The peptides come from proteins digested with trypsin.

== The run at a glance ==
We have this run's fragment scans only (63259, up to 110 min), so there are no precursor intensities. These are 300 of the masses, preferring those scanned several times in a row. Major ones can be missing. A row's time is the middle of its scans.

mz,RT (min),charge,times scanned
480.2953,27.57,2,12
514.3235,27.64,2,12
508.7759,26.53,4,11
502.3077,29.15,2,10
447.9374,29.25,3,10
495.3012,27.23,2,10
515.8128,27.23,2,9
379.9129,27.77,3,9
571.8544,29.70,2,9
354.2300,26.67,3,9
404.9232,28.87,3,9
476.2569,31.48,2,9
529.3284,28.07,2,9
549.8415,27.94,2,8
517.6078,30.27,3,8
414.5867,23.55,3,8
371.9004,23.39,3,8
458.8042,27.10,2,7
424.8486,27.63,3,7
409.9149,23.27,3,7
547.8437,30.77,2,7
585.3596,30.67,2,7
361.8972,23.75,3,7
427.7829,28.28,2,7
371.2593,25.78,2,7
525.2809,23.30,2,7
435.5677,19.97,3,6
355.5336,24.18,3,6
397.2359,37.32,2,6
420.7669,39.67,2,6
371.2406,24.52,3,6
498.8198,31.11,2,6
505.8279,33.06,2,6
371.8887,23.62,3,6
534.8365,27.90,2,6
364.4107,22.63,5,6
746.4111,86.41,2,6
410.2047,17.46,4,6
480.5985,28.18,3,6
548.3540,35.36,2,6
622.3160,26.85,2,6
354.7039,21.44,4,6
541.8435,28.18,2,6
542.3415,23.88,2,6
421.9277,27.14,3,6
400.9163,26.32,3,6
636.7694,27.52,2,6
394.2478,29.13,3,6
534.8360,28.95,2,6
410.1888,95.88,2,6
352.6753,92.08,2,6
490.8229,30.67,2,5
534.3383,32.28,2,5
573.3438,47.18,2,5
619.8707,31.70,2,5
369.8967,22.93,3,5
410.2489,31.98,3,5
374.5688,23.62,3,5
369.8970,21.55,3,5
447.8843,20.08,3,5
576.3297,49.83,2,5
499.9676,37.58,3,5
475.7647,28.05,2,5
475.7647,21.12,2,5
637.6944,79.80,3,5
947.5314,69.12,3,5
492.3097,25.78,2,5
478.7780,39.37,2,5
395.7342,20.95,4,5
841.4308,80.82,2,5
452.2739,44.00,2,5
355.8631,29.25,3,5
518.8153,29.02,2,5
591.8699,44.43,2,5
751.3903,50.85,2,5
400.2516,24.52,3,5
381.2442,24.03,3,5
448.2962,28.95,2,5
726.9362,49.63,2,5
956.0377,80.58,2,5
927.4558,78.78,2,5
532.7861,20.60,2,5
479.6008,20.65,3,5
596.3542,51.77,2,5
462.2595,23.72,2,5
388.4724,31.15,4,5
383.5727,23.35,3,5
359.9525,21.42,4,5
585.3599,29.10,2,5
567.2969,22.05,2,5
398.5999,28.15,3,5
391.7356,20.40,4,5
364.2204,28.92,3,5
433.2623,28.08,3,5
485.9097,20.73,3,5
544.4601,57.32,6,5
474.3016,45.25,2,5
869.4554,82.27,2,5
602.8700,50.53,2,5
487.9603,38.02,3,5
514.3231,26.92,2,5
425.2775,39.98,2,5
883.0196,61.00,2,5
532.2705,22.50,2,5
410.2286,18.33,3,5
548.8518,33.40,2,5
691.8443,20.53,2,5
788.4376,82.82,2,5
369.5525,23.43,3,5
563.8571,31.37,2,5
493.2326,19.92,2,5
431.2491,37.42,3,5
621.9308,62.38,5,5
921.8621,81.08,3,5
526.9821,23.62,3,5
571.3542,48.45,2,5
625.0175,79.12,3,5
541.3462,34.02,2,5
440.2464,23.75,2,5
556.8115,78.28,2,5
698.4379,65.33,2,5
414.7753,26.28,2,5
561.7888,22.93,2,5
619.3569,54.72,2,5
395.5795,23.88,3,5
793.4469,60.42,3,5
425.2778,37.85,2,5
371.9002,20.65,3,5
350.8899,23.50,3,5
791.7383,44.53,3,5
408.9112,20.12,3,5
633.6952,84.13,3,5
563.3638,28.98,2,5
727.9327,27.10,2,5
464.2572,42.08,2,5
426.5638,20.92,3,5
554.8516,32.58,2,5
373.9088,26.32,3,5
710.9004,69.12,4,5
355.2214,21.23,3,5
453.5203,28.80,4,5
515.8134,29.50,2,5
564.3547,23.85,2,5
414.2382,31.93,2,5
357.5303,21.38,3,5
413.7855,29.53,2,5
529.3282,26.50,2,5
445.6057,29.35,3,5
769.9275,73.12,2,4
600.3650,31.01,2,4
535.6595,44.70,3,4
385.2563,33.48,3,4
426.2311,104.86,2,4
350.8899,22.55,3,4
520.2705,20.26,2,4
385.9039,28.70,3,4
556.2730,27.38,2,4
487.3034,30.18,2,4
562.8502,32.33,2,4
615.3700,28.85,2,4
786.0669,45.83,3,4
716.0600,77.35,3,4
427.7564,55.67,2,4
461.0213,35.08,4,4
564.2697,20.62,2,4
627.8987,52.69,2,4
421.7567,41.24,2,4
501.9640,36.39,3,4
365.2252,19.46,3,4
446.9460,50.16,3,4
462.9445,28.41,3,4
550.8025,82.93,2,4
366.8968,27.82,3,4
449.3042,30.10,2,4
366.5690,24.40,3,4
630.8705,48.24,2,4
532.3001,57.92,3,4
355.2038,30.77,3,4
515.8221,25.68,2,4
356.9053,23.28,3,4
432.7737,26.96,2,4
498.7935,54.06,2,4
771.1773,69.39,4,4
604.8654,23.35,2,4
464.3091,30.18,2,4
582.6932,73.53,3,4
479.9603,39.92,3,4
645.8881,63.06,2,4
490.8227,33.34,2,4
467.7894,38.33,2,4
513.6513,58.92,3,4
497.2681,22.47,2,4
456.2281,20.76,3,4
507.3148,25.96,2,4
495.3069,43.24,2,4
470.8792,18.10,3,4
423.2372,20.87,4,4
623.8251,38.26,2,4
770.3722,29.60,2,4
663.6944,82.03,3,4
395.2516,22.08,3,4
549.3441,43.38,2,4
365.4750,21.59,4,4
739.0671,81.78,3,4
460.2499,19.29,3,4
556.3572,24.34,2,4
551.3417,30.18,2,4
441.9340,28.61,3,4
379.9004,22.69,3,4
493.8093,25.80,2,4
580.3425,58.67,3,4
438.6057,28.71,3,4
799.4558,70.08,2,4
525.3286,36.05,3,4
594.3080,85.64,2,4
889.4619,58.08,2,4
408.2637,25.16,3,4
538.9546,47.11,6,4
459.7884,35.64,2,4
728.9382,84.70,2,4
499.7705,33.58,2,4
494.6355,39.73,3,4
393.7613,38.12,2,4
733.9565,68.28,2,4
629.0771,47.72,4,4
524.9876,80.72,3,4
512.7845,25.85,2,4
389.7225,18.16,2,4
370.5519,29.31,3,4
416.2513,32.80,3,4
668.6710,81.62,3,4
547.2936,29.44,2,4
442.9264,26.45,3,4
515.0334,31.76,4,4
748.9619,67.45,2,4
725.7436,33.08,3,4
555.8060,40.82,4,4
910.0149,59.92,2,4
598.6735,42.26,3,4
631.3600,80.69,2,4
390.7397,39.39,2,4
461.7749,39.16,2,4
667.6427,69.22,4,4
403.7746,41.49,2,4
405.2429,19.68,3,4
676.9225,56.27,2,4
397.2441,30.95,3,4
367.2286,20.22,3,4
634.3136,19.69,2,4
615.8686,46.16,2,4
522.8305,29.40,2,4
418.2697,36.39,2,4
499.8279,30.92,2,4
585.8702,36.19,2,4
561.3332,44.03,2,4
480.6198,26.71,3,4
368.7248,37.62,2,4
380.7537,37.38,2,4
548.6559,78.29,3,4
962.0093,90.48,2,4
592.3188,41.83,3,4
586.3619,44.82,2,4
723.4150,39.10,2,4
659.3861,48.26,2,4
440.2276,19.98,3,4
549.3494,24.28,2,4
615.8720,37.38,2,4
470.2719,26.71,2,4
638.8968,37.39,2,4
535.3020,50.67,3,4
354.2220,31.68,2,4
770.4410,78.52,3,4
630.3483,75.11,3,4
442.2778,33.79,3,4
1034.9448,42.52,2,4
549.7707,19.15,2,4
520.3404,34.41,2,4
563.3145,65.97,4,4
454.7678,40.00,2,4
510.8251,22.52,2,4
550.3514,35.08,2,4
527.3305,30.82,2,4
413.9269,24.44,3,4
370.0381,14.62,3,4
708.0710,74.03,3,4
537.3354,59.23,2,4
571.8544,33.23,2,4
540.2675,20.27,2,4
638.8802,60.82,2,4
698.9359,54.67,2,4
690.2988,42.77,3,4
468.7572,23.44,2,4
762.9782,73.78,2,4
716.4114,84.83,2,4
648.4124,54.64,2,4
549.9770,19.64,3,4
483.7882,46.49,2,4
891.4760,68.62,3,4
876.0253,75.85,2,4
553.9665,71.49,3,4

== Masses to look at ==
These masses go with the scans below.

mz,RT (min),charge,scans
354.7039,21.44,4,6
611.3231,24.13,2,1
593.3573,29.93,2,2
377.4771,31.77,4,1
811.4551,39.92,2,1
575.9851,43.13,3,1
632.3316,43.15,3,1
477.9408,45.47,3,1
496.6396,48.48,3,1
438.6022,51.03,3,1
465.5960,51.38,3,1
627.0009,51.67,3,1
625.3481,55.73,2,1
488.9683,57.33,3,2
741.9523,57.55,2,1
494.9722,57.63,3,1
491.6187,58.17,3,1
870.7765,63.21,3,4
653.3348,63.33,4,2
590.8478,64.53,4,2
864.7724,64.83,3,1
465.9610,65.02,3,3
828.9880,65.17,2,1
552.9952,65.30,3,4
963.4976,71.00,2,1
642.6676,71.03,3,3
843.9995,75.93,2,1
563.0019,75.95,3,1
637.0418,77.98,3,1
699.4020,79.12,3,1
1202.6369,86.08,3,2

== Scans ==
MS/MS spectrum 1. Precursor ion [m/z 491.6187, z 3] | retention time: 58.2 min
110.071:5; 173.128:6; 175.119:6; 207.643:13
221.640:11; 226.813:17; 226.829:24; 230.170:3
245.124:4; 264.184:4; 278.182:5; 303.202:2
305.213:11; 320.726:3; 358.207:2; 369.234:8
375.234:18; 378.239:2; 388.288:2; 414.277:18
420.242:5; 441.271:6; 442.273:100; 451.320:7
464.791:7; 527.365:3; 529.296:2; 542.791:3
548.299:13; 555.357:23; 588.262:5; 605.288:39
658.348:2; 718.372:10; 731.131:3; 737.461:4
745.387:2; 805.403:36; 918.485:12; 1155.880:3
Possible sequences:
- [TMTpro]-HIISIN[Deamidated]DLSR	85%
- none of these	15%
Ions assigned: y1 at 175.119 | y3 at 375.234 | y5 at 605.288 | y6 at 718.372 | y7 at 805.403 | y8 at 918.485 | b1 at 442.273 | b1 2+ at 221.640 | b2 at 555.357 | b2 2+ at 278.182 | b4 2+ at 378.239 | y2-NH3 at 245.124 | y3-NH3 at 358.207 | y5-NH3 at 588.262 | b4-H2O at 737.461 | b4-H2O 2+ at 369.234 | a1 at 414.277 | a2 at 527.365 | immonium H at 110.071 | whole tag at 305.213

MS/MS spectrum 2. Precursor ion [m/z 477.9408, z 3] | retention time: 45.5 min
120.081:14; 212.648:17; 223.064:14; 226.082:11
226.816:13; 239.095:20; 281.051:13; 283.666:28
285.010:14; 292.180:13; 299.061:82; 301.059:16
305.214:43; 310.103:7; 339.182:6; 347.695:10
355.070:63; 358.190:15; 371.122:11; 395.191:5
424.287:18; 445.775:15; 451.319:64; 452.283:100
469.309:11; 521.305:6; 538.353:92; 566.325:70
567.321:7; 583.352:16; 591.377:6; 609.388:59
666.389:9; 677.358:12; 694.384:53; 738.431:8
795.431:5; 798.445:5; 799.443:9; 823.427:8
Possible sequences:
- [TMTpro]-FNQEASK[TMTpro]	99%
Ions assigned: y1 at 451.319 | y2 at 538.353 | y3 at 609.388 | y4 at 738.431 | b1 at 452.283 | b2 at 566.325 | b3 at 694.384 | b4 at 823.427 | y3-H2O at 591.377 | b3-NH3 at 677.358 | a1 at 424.287 | a3 at 666.389 | a4 at 795.431 | immonium F at 120.081 | whole tag at 305.214

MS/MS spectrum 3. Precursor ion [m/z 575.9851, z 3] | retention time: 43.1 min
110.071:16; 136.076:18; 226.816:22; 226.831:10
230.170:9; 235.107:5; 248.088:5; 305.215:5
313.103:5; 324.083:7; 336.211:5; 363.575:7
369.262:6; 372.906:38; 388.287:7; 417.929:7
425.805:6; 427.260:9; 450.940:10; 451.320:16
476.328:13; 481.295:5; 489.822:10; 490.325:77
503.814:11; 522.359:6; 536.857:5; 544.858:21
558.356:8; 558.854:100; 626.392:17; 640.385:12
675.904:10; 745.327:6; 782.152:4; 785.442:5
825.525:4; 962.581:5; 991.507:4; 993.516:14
Possible sequences:
- [TMTpro]-K[TMTpro]LEHYAQND	99%
Ions assigned: y2 at 248.088 | b1 2+ at 369.262 | b2 2+ at 425.805 | b3 2+ at 490.325 | b4 2+ at 558.854 | b5 2+ at 640.385 | b6 2+ at 675.904 | internal-YA at 235.107 | immonium H at 110.071 | immonium Y at 136.076 | whole tag at 305.215

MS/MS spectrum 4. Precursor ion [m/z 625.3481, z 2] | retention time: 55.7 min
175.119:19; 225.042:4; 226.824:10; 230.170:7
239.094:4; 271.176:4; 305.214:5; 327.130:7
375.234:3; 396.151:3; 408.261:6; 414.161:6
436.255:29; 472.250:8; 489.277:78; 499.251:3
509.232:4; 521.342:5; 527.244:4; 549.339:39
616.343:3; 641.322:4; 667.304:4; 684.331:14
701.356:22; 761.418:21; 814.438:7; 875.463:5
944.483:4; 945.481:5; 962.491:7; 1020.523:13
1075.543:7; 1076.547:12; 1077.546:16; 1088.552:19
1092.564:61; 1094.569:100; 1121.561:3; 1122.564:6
Possible sequences:
- [TMTpro]-MIPDNSLR	99%
Ions assigned: y1 at 175.119 | y3 at 375.234 | y4 at 489.277 | y6 at 701.356 | y7 at 814.438 | b1 at 436.255 | b2 at 549.339 | b4 at 761.418 | b5 at 875.463 | b6 at 962.491 | y2-NH3 at 271.176 | y4-NH3 at 472.250 | y6-NH3 at 684.331 | b6-H2O at 944.483 | a1 at 408.261 | a2 at 521.342 | precursor-H2O 2+ at 616.343 | internal-PDN at 327.130 | internal-PDNS at 414.161 | internal-PDNSL at 527.244 | whole tag at 305.214

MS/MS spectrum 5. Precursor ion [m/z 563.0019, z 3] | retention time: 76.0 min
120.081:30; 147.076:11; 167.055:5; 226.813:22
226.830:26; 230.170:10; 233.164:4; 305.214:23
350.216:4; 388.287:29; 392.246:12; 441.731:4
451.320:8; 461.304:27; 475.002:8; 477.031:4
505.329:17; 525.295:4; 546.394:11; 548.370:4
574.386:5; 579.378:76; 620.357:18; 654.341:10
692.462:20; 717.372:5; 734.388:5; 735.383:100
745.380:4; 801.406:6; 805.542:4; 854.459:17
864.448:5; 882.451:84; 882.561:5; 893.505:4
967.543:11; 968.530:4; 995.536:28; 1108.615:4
Possible sequences:
- [TMTpro]-SLDDFLIK[TMTpro]Q	99%
Ions assigned: y1 at 147.076 | y2 at 579.378 | y3 at 692.462 | y4 at 805.542 | b1 at 392.246 | b2 at 505.329 | b3 at 620.357 | b4 at 735.383 | b5 at 882.451 | b6 at 995.536 | b7 at 1108.615 | b4-H2O at 717.372 | b5-H2O at 864.448 | a5 at 854.459 | a6 at 967.543 | internal-IK[TMTpro] at 546.394 | immonium F at 120.081 | whole tag at 305.214

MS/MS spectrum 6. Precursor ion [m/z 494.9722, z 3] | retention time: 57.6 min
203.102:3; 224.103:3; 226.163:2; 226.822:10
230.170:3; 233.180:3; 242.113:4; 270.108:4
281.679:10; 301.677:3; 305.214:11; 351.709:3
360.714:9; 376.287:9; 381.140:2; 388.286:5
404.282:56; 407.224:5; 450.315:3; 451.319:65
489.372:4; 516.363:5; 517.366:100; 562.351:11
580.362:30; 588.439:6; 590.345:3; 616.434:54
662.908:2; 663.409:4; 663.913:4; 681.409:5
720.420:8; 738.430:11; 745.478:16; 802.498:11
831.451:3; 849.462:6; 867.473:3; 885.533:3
Possible sequences:
- [TMTpro]-VLVEGTEK[TMTpro]	99%
Ions assigned: y1 at 451.319 | y1 2+ at 226.163 | y2 at 580.362 | y3 at 681.409 | y4 at 738.430 | y5 at 867.473 | b1 at 404.282 | b2 at 517.366 | b3 at 616.434 | b4 at 745.478 | b5 at 802.498 | y2-H2O at 562.351 | y2-H2O 2+ at 281.679 | y4-H2O at 720.420 | y4-H2O 2+ at 360.714 | y5-H2O at 849.462 | b6-H2O at 885.533 | a1 at 376.287 | a2 at 489.372 | a3 at 588.439 | whole tag at 305.214

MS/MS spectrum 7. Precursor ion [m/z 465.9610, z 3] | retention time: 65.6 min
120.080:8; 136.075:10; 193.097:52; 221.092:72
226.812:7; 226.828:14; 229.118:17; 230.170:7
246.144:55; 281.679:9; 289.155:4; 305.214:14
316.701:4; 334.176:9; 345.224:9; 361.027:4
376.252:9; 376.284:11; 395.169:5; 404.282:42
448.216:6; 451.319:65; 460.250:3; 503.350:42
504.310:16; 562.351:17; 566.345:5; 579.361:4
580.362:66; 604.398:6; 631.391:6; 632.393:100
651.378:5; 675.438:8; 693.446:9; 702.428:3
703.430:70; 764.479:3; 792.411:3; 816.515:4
Possible sequences:
- [TMTpro]-VVEALEK[TMTpro]	99%
Ions assigned: y1 at 451.319 | y2 at 580.362 | y3 at 693.446 | y4 at 764.479 | b1 at 404.282 | b2 at 503.350 | b3 at 632.393 | b4 at 703.430 | b5 at 816.515 | y2-H2O at 562.351 | y2-H2O 2+ at 281.679 | y3-H2O at 675.438 | a1 at 376.284 | a3 at 604.398 | internal-VE at 229.118 | whole tag at 305.214

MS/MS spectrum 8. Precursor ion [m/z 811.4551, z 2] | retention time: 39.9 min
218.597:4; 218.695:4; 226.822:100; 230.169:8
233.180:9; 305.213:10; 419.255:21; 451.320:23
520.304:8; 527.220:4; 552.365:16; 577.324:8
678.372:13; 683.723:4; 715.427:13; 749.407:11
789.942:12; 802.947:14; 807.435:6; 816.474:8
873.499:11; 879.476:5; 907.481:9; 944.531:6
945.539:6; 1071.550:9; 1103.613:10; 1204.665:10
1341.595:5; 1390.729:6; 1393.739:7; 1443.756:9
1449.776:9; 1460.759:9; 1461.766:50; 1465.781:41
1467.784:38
Possible sequences:
- [TMTpro]-NTGTAGTYTK[TMTpro]	99%
Ions assigned: y1 at 451.320 | y2 at 552.365 | y3 at 715.427 | y4 at 816.474 | y5 at 873.499 | y6 at 944.531 | b1 at 419.255 | b2 at 520.304 | b3 at 577.324 | b4 at 678.372 | b5 at 749.407 | b7 at 907.481 | a7 at 879.476 | whole tag at 305.213 | y6 isotope at 945.539

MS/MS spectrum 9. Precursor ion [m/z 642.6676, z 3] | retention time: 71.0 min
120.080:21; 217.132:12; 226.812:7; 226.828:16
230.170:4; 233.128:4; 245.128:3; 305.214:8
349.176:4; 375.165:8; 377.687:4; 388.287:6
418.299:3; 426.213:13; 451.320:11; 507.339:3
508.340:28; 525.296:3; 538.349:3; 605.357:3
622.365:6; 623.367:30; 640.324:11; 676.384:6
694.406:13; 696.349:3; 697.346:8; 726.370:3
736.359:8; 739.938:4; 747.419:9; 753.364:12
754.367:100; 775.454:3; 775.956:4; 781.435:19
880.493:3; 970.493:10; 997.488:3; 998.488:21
Possible sequences:
- [TMTpro]-GYDGGPFFSADGK[TMTpro]	99%
Ions assigned: y1 at 451.320 | y2 at 508.340 | y3 at 623.367 | y4 at 694.406 | y5 at 781.435 | b2 at 525.296 | b3 at 640.324 | b4 at 697.346 | b5 at 754.367 | b7 at 998.488 | y3-H2O at 605.357 | b5-H2O at 736.359 | a5 at 726.370 | a7 at 970.493 | internal-PF-CO at 217.132 | internal-PF at 245.128 | immonium F at 120.080 | whole tag at 305.214

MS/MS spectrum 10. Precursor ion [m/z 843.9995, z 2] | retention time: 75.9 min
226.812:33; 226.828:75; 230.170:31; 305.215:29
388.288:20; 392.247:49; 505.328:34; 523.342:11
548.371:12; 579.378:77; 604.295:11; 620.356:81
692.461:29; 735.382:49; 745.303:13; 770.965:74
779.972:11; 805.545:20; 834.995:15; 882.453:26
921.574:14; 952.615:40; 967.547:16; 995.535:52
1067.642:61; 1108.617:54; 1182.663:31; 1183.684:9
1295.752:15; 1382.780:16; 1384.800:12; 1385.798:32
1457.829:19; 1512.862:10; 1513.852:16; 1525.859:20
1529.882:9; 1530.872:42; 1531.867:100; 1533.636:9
Same neutral mass as scan 5, in a different charge state and at about the same time. The peaks in common include scan 5's b3, b4, b5, b6, b7, y2, y3 and y4.
Possible sequences:
- [TMTpro]-SLDDFLIK[TMTpro]Q	99%
Ions assigned: y2 at 579.378 | y3 at 692.461 | y4 at 805.545 | y5 at 952.615 | y6 at 1067.642 | y7 at 1182.663 | y8 at 1295.752 | b1 at 392.247 | b2 at 505.328 | b3 at 620.356 | b4 at 735.382 | b5 at 882.453 | b6 at 995.535 | b7 at 1108.617 | b8 2+ at 770.965 | a6 at 967.547 | precursor-H2O 2+ at 834.995 | whole tag at 305.215

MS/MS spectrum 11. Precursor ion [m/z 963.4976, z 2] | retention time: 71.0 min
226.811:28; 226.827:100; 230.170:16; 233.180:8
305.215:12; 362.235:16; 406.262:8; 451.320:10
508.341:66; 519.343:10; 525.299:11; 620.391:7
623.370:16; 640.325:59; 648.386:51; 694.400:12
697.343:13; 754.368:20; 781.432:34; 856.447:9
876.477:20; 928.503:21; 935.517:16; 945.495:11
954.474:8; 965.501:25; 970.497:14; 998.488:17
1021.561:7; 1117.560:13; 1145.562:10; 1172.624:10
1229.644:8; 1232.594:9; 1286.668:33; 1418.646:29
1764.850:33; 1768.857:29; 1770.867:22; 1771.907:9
The same neutral mass as scan 9, in a different charge state and at about the same time. Shared peaks include that scan's b4, b5, b7, y1, y2, y3, y4 and y5.
Possible sequences:
- [TMTpro]-GYDGGPFFSADGK[TMTpro]	99%
Ions assigned: y1 at 451.320 | y2 at 508.341 | y3 at 623.370 | y4 at 694.400 | y5 at 781.432 | y6 at 928.503 | y8 at 1172.624 | y9 at 1229.644 | y10 at 1286.668 | b1 at 362.235 | b2 at 525.299 | b3 at 640.325 | b4 at 697.343 | b5 at 754.368 | b7 at 998.488 | b8 at 1145.562 | b9 at 1232.594 | b11 at 1418.646 | a7 at 970.497 | a8 at 1117.560 | whole tag at 305.215

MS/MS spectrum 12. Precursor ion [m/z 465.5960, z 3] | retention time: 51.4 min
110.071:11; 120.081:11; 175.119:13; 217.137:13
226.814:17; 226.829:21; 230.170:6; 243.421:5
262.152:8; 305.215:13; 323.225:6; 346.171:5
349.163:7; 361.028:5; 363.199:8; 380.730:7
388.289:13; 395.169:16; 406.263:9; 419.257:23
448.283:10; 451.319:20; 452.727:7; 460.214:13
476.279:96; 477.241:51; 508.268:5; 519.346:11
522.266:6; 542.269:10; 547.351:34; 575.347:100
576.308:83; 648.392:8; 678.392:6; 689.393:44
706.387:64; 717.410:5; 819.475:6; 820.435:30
Possible sequences:
- [TMTpro]-NGVMIVNTSR	99%
Ions assigned: y1 at 175.119 | y2 at 262.152 | y3 at 363.199 | y4 at 477.241 | y5 at 576.308 | y6 at 689.393 | y7 at 820.435 | b1 at 419.257 | b2 at 476.279 | b3 at 575.347 | b4 at 706.387 | b5 at 819.475 | y3-NH3 at 346.171 | y4-NH3 at 460.214 | a2 at 448.283 | a3 at 547.351 | a4 at 678.392 | whole tag at 305.215

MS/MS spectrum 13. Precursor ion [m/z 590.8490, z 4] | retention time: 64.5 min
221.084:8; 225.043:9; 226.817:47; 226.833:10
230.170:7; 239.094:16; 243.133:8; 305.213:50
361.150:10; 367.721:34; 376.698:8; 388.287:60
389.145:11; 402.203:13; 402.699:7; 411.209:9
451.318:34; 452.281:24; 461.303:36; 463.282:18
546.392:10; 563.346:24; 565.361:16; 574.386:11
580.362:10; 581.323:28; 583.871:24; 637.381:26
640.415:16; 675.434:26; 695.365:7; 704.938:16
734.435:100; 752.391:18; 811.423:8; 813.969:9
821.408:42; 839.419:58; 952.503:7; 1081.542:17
Possible sequences:
- [TMTpro]-FENGSIEIK[TMTpro]PGEK[TMTpro]	99%
Ions assigned: y1 at 451.318 | y2 at 580.362 | y3 at 637.381 | y4 at 734.435 | y4 2+ at 367.721 | y5 2+ at 583.871 | y6 2+ at 640.415 | y7 2+ at 704.938 | b1 at 452.281 | b2 at 581.323 | b3 at 695.365 | b4 at 752.391 | b5 at 839.419 | b6 at 952.503 | b7 at 1081.542 | b9 2+ at 813.969 | b5-H2O at 821.408 | a5 at 811.423 | internal-IE at 243.133 | internal-IK[TMTpro] at 546.392 | internal-EIK[TMTpro] at 675.434 | whole tag at 305.213

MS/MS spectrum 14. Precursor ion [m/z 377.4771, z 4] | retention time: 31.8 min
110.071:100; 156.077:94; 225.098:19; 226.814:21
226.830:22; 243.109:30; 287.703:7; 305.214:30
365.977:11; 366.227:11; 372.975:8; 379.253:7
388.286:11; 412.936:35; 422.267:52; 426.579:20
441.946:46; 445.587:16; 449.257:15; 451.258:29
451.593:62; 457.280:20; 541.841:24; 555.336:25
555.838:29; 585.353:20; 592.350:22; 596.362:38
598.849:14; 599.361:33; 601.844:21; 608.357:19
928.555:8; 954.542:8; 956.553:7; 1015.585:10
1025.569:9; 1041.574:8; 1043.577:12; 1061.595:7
Possible sequences:
- [TMTpro]-LREK[TMTpro]ESH	65%
- none of these	35%
Ions assigned: y1 at 156.077 | y2 at 243.109 | b2 2+ at 287.703 | b4 3+ at 379.253 | b5 3+ at 422.267 | y2-H2O at 225.098 | precursor-H2O 4+ at 372.975 | immonium H at 110.071 | whole tag at 305.214

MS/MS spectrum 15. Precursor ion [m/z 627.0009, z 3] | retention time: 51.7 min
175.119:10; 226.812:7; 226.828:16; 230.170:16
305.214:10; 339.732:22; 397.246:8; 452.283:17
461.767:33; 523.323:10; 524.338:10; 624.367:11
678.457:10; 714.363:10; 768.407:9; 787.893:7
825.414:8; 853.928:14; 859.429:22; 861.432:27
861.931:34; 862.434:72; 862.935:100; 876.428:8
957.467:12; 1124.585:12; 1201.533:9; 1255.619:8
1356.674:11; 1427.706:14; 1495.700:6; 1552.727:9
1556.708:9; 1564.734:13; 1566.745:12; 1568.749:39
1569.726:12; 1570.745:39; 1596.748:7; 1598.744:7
Possible sequences:
- [TMTpro]-FATMSDEDK[TMTpro]AR	99%
Ions assigned: y1 at 175.119 | y3 at 678.457 | y3 2+ at 339.732 | y4 2+ at 397.246 | y5 2+ at 461.767 | y7 at 1124.585 | y8 at 1255.619 | y9 at 1356.674 | y10 at 1427.706 | y10 2+ at 714.363 | b1 at 452.283 | b2 at 523.323 | b3 at 624.367 | b6 at 957.467 | b8 at 1201.533 | whole tag at 305.214

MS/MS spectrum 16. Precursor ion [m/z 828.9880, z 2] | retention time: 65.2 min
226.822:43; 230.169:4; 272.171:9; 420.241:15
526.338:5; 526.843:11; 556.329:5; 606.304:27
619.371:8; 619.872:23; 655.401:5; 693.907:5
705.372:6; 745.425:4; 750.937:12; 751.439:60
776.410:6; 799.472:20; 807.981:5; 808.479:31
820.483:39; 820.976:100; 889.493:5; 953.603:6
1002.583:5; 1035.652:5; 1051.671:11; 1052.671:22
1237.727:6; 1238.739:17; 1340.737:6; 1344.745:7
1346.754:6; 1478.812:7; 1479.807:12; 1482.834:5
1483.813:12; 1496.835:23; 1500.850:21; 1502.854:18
Possible sequences:
- [TMTpro]-DADVALLVGARPR	99%
Ions assigned: y2 at 272.171 | y5 at 556.329 | y6 at 655.401 | y10 at 1051.671 | y10 2+ at 526.338 | y12 at 1237.727 | y12 2+ at 619.371 | b1 at 420.241 | b3 at 606.304 | b4 at 705.372 | b5 at 776.410 | b6 at 889.493 | b7 at 1002.583

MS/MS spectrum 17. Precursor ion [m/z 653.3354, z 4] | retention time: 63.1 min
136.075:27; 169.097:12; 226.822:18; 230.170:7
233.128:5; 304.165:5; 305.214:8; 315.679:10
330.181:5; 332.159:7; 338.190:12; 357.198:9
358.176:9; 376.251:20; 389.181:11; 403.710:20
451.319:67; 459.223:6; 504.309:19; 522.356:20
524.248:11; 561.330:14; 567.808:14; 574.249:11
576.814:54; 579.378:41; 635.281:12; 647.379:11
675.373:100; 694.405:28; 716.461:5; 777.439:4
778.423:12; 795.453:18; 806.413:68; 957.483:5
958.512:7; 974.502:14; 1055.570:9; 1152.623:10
Possible sequences:
- [TMTpro]-AQGNMPAYGYTPPYTDGAK[TMTpro]	99%
Ions assigned: y1 at 451.319 | y2 at 522.356 | y3 at 579.378 | y4 at 694.405 | y5 at 795.453 | y6 at 958.512 | y7 at 1055.570 | y8 at 1152.623 | y8 2+ at 576.814 | b1 at 376.251 | b2 at 504.309 | b3 at 561.330 | b4 at 675.373 | b5 at 806.413 | b7 at 974.502 | y5-H2O at 777.439 | y5-NH3 at 778.423 | y8-H2O 2+ at 567.808 | b7-NH3 at 957.483 | a4 at 647.379 | internal-PA at 169.097 | internal-PAY at 332.159 | internal-PPY at 358.176 | internal-PAYG at 389.181 | internal-YTPP at 459.223 | internal-PPYTD at 574.249 | immonium Y at 136.075 | whole tag at 305.214

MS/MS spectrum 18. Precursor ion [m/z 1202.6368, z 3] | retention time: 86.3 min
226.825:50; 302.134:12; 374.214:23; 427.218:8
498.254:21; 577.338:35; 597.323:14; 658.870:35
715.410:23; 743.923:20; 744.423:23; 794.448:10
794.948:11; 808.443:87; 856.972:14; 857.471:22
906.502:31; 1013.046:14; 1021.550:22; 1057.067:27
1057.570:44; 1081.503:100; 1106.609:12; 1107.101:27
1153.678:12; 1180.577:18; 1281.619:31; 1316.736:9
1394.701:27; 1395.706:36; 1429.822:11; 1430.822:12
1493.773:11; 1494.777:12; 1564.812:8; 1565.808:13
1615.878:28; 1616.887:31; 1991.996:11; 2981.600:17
Possible sequences:
- [TMTpro]-K[TMTpro]TAEDYLGEPVTEAVITVPAYFNDAQR	99%
Ions assigned: y3 at 374.214 | y9 at 1081.503 | y10 at 1180.577 | y11 at 1281.619 | y12 at 1394.701 | y13 at 1493.773 | y14 at 1564.812 | b5 at 1153.678 | b5 2+ at 577.338 | b6 at 1316.736 | b6 2+ at 658.870 | b7 at 1429.822 | b7 2+ at 715.410 | b8 2+ at 743.923 | b9 at 1615.878 | b9 2+ at 808.443 | b10 2+ at 856.972 | b11 2+ at 906.502 | b13 2+ at 1021.550 | b14 2+ at 1057.067 | b15 2+ at 1106.609 | internal-TAE at 302.134 | internal-EPVT at 427.218 | internal-PVTEA at 498.254 | internal-PVTEAV at 597.323 | b8 2+ isotope at 744.423 | b10 2+ isotope at 857.471 | b14 2+ isotope at 1057.570 | b15 2+ isotope at 1107.101 | y12 isotope at 1395.706 | b7 isotope at 1430.822 | y13 isotope at 1494.777 | y14 isotope at 1565.808 | b9 isotope at 1616.887

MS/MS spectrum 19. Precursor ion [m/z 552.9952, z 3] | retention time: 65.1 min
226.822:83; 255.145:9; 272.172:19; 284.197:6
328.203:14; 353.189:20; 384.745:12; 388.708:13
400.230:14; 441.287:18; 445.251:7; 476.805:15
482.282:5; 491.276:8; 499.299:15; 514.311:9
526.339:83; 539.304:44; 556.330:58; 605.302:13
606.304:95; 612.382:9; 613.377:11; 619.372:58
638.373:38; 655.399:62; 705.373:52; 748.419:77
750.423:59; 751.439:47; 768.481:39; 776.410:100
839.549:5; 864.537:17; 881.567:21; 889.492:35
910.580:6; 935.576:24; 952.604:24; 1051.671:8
Same neutral mass as scan 16, at another charge and at about the same time. The peaks in common include that scan's b5, b6, y2, y5, y6, y10, y10 2+ and y12 2+.
Possible sequences:
- [TMTpro]-DADVALLVGARPR	99%
Ions assigned: y2 at 272.172 | y5 at 556.330 | y6 at 655.399 | y6 2+ at 328.203 | y7 at 768.481 | y7 2+ at 384.745 | y8 at 881.567 | y8 2+ at 441.287 | y9 at 952.604 | y9 2+ at 476.805 | y10 at 1051.671 | y10 2+ at 526.339 | y12 2+ at 619.372 | b2 at 491.276 | b3 at 606.304 | b4 at 705.373 | b5 at 776.410 | b6 at 889.492 | y2-NH3 at 255.145 | y4-NH3 at 482.282 | y5-NH3 at 539.304 | y6-NH3 at 638.373 | y8-NH3 at 864.537 | y9-NH3 at 935.576 | a5 at 748.419 | internal-VAL at 284.197

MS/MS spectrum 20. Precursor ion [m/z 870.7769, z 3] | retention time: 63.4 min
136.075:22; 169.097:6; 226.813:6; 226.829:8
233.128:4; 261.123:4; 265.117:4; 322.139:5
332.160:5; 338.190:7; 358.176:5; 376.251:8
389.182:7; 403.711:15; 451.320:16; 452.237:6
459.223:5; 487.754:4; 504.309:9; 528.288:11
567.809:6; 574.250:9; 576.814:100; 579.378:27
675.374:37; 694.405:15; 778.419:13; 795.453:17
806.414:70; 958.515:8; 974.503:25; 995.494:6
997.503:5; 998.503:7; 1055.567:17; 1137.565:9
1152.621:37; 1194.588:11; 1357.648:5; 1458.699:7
The same neutral mass as scan 17, at another charge and at about the same time. Shared peaks include scan 17's y1, y3, y4, y5, y6, y7, y8 and y8 2+.
Possible sequences:
- [TMTpro]-AQGNMPAYGYTPPYTDGAK[TMTpro]	99%
Ions assigned: y1 at 451.320 | y3 at 579.378 | y4 at 694.405 | y5 at 795.453 | y6 at 958.515 | y7 at 1055.567 | y7 2+ at 528.288 | y8 at 1152.621 | y8 2+ at 576.814 | b1 at 376.251 | b2 at 504.309 | b4 at 675.374 | b5 at 806.414 | b7 at 974.503 | b8 at 1137.565 | b9 at 1194.588 | b10 at 1357.648 | b11 at 1458.699 | y5-NH3 at 778.419 | y8-H2O 2+ at 567.809 | internal-PA at 169.097 | internal-PY-CO at 233.128 | internal-PY at 261.123 | internal-YT at 265.117 | internal-GYT at 322.139 | internal-PAY at 332.160 | internal-PPY at 358.176 | internal-PAYG at 389.182 | internal-YTPP at 459.223 | internal-PPYTD at 574.250 | immonium Y at 136.075

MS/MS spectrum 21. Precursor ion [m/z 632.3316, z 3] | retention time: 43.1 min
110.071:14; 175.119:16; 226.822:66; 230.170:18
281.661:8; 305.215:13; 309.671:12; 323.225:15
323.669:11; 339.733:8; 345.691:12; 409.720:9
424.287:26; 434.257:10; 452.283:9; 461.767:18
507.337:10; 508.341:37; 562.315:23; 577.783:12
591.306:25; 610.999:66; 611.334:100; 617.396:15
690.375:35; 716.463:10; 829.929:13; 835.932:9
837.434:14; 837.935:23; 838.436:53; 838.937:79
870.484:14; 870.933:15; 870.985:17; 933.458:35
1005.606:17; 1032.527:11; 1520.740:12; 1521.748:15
Relative to scan 15, the neutral mass is about 15.99 Da heavier. Recurring here: scan 15's b1, y1, y3 2+ and y5 2+.
Possible sequences:
- [TMTpro]-FATM[Oxidation]SDEDK[TMTpro]AR	90%
Ions assigned: y1 at 175.119 | y3 2+ at 339.733 | y5 2+ at 461.767 | b1 at 452.283 | a1 at 424.287 | precursor-CH4SO 3+ at 610.999 | whole tag at 305.215 | precursor-CH4SO 3+ isotope at 611.334

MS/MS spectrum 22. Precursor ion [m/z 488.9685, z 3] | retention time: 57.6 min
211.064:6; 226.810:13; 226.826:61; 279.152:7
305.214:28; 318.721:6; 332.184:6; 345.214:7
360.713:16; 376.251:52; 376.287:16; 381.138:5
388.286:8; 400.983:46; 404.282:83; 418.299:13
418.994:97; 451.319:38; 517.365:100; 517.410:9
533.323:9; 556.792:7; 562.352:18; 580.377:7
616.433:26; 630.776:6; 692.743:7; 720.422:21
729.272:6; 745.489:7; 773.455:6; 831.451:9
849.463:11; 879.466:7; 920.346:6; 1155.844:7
Possible sequences:
- [TMTpro]-VLVEGTE[Dehydrated]K[TMTpro]	50%
- [TMTpro]-VLVEGT[Dehydrated]EK[TMTpro]	40%
Same sequence; the site is what is uncertain.
Ions assigned (first sequence): y1 at 451.319 | y2 at 562.352 | y4 at 720.422 | y4 2+ at 360.713 | y5 at 849.463 | b1 at 404.282 | b2 at 517.365 | b3 at 616.433 | y5-H2O at 831.451 | a1 at 376.287 | whole tag at 305.214

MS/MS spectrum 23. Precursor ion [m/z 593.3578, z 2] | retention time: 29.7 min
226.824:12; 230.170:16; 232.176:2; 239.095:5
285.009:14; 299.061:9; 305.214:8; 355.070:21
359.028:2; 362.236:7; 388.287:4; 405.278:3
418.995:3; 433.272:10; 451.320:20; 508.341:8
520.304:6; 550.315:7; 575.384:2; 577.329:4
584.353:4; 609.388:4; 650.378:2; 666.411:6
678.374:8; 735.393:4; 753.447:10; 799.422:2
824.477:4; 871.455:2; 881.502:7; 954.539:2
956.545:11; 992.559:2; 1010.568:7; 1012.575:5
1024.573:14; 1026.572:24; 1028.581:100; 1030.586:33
Possible sequences:
- [TMTpro]-GASGTGK[TMTpro]	99%
Ions assigned: y1 at 451.320 | y2 at 508.341 | y3 at 609.388 | y4 at 666.411 | y5 at 753.447 | y6 at 824.477 | b1 at 362.236 | b2 at 433.272 | b3 at 520.304 | b4 at 577.329 | b5 at 678.374 | b6 at 735.393 | a2 at 405.278 | a5 at 650.378 | precursor-H2O 2+ at 584.353 | whole tag at 305.214

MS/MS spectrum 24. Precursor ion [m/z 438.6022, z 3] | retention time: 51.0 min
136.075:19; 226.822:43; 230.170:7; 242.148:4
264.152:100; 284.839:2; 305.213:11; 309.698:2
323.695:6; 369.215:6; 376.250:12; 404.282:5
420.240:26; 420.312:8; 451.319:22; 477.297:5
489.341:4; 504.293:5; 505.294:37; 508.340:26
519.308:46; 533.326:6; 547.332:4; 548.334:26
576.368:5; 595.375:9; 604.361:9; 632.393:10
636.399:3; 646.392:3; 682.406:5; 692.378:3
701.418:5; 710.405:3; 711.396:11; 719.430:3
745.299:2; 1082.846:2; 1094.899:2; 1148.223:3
Possible sequences:
- [TMTpro]-N[Deamidated]VLSSGK[TMTpro]	99%
Ions assigned: y1 at 451.319 | y2 at 508.340 | y3 at 595.375 | y4 at 682.406 | b1 at 420.240 | b2 at 519.308 | b3 at 632.393 | b4 at 719.430 | b4-H2O at 701.418 | whole tag at 305.213

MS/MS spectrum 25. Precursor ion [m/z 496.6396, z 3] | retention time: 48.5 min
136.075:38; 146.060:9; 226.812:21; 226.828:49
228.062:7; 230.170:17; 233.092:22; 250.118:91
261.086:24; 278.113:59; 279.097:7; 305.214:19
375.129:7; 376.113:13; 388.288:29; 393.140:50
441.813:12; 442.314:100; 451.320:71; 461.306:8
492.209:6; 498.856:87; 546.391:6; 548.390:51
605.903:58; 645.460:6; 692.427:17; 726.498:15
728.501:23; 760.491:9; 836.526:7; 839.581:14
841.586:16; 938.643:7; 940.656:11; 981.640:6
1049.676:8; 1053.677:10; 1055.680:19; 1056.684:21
Possible sequences:
- NYDVIK[TMTpro]K[TMTpro]	99%
Ions assigned: y1 at 451.320 | y2 2+ at 442.314 | y3 2+ at 498.856 | y4 2+ at 548.390 | y5 2+ at 605.903 | b2 at 278.113 | b3 at 393.140 | b4 at 492.209 | b2-NH3 at 261.086 | b3-H2O at 375.129 | b3-NH3 at 376.113 | a2 at 250.118 | internal-YD at 279.097 | internal-IK[TMTpro] at 546.391 | internal-VIK[TMTpro] at 645.460 | internal-DVIK[TMTpro] at 760.491 | immonium Y at 136.075 | whole tag at 305.214

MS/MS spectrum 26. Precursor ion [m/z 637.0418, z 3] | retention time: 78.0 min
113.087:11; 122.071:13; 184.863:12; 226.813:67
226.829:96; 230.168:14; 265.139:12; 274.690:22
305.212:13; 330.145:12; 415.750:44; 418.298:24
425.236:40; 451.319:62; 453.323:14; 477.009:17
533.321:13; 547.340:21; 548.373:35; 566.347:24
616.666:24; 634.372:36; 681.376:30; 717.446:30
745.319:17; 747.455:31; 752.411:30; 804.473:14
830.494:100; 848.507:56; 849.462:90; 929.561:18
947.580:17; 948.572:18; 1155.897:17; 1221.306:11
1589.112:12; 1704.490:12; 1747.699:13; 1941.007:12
Possible sequences:
- [TMTpro]-LESITVLPADDK[TMTpro]	99%
Ions assigned: y1 at 451.319 | y2 at 566.347 | y3 at 681.376 | y4 at 752.411 | y5 at 849.462 | y5 2+ at 425.236 | b1 at 418.298 | b2 at 547.340 | b3 at 634.372 | b4 at 747.455 | b5 at 848.507 | b6 at 947.580 | b5-H2O at 830.494 | b6-H2O at 929.561 | whole tag at 305.212

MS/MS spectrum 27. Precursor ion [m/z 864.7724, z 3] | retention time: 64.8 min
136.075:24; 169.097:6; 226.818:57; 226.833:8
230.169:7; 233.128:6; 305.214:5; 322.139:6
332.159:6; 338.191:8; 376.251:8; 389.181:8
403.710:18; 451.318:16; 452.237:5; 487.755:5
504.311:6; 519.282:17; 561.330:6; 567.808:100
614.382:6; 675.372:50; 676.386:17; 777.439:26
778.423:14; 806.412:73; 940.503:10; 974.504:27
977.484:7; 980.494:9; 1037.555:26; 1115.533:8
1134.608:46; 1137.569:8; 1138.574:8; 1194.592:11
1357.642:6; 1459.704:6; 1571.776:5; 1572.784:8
Compared with scan 20, this peptide measures about 18.01 Da lighter. Recurring here: that scan's b2, b4, b5, b7, b8, b9, b10 and y1. Moved by the same mass, divided by the ion's charge: that scan's y4 to 676.386, y5 to 777.439, y6 to 940.503, y7 to 1037.555, y7 2+ to 519.282.
Possible sequences:
- [TMTpro]-AQGNMPAYGYTPPYTD[Dehydrated]GAK[TMTpro]	85%
- none of these	15%
Ions assigned: y1 at 451.318 | y4 at 676.386 | y5 at 777.439 | y6 at 940.503 | y7 at 1037.555 | y7 2+ at 519.282 | y8 at 1134.608 | y8 2+ at 567.808 | b1 at 376.251 | b2 at 504.311 | b3 at 561.330 | b4 at 675.372 | b5 at 806.412 | b7 at 974.504 | b8 at 1137.569 | b9 at 1194.592 | b10 at 1357.642 | a5 at 778.423 | internal-PA at 169.097 | internal-GYT at 322.139 | internal-PAY at 332.159 | internal-PAYG at 389.181 | immonium Y at 136.075 | whole tag at 305.214 | b8 isotope at 1138.574

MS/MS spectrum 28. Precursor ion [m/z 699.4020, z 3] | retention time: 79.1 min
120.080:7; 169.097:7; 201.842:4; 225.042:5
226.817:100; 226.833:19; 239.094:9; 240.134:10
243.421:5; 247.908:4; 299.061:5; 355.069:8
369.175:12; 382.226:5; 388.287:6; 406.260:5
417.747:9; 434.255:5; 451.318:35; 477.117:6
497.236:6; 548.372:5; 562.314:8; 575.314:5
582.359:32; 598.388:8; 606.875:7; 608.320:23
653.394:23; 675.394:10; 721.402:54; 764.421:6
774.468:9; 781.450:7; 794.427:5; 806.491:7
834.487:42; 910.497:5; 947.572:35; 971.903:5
Possible sequences:
- [TMTpro]-TSDLILPAAEQAMK[TMTpro]	99%
Ions assigned: y1 at 451.318 | y2 at 582.359 | y3 at 653.394 | y4 at 781.450 | y5 at 910.497 | y8 2+ at 575.314 | b1 at 406.260 | b3 at 608.320 | b4 at 721.402 | b5 at 834.487 | b6 at 947.572 | y4-NH3 at 764.421 | a5 at 806.491 | internal-PA at 169.097 | internal-PAA at 240.134 | internal-PAAE at 369.175 | internal-PAAEQ at 497.236

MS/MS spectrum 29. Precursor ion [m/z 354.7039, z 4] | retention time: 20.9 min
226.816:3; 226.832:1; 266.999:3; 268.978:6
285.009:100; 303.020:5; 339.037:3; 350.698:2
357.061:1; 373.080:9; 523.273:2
Possible sequences:
- [TMTpro]-REFRPHNR	60%
- none of these	40%
Ions assigned: y4 at 523.273

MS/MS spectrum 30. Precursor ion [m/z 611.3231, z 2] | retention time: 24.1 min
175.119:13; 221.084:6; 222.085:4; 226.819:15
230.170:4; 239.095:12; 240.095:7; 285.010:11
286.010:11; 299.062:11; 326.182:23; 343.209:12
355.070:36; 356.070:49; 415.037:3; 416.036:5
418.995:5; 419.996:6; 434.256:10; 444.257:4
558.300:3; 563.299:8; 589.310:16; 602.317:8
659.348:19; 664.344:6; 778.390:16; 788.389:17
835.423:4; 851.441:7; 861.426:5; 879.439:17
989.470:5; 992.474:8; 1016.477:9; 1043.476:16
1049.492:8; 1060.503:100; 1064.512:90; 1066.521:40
Possible sequences:
- [TMTpro]-EETNTPAR	99%
Ions assigned: y1 at 175.119 | y3 at 343.209 | y4 at 444.257 | y5 at 558.300 | y6 at 659.348 | y7 at 788.389 | b1 at 434.256 | b2 at 563.299 | b3 at 664.344 | b4 at 778.390 | b5 at 879.439 | y3-NH3 at 326.182 | b5-H2O at 861.426 | a5 at 851.441 | precursor-H2O 2+ at 602.317

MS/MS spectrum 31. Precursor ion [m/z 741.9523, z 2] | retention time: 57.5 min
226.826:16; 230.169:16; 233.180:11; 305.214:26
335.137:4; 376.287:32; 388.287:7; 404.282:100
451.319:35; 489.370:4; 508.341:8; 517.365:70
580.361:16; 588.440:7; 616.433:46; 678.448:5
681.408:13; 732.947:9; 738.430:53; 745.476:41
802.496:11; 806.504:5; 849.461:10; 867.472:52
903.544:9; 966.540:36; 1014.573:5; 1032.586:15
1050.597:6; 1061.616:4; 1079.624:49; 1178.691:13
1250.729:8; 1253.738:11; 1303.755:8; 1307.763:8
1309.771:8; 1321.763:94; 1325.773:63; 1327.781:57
The same neutral mass as scan 6, at another charge and at about the same time. Recurring here: scan 6's b3, b4, b5, y1, y2, y3, y4 and y5.
Possible sequences:
- [TMTpro]-VLVEGTEK[TMTpro]	99%
Ions assigned: y1 at 451.319 | y2 at 580.361 | y3 at 681.408 | y4 at 738.430 | y5 at 867.472 | y6 at 966.540 | y7 at 1079.624 | b1 at 404.282 | b2 at 517.365 | b3 at 616.433 | b4 at 745.476 | b5 at 802.496 | b6 at 903.544 | b7 at 1032.586 | y5-H2O at 849.461 | y7-H2O at 1061.616 | b7-H2O at 1014.573 | a1 at 376.287 | a2 at 489.370 | a3 at 588.440 | precursor-H2O 2+ at 732.947 | whole tag at 305.214

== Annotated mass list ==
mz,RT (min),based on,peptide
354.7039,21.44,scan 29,[TMTpro]-REFRPHNR (uncertain)
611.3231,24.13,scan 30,[TMTpro]-EETNTPAR
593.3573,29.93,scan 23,[TMTpro]-GASGTGK[TMTpro]
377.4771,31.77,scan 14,[TMTpro]-LREK[TMTpro]ESH (uncertain)
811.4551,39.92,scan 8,[TMTpro]-NTGTAGTYTK[TMTpro]
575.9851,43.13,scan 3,[TMTpro]-K[TMTpro]LEHYAQND
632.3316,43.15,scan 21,[TMTpro]-FATM[Oxidation]SDEDK[TMTpro]AR
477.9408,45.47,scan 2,[TMTpro]-FNQEASK[TMTpro]
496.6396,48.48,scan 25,NYDVIK[TMTpro]K[TMTpro]
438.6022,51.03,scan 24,[TMTpro]-N[Deamidated]VLSSGK[TMTpro]
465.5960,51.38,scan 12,[TMTpro]-NGVMIVNTSR
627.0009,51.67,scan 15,[TMTpro]-FATMSDEDK[TMTpro]AR
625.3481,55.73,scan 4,[TMTpro]-MIPDNSLR
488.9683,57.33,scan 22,[TMTpro]-VLVEGTE[Dehydrated]K[TMTpro] (site uncertain)
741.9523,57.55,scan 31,[TMTpro]-VLVEGTEK[TMTpro]
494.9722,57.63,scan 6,[TMTpro]-VLVEGTEK[TMTpro]
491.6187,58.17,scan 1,[TMTpro]-HIISIN[Deamidated]DLSR
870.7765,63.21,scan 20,[TMTpro]-AQGNMPAYGYTPPYTDGAK[TMTpro]
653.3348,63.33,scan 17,[TMTpro]-AQGNMPAYGYTPPYTDGAK[TMTpro]
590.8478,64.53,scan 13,[TMTpro]-FENGSIEIK[TMTpro]PGEK[TMTpro]
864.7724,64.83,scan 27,[TMTpro]-AQGNMPAYGYTPPYTD[Dehydrated]GAK[TMTpro]
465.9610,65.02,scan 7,[TMTpro]-VVEALEK[TMTpro]
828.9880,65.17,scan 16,[TMTpro]-DADVALLVGARPR
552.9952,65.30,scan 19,[TMTpro]-DADVALLVGARPR
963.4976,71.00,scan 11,[TMTpro]-GYDGGPFFSADGK[TMTpro]
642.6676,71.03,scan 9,[TMTpro]-GYDGGPFFSADGK[TMTpro]
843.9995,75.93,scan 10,[TMTpro]-SLDDFLIK[TMTpro]Q
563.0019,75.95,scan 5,[TMTpro]-SLDDFLIK[TMTpro]Q
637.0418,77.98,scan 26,[TMTpro]-LESITVLPADDK[TMTpro]
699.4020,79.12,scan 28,[TMTpro]-TSDLILPAAEQAMK[TMTpro]
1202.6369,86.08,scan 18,[TMTpro]-K[TMTpro]TAEDYLGEPVTEAVITVPAYFNDAQR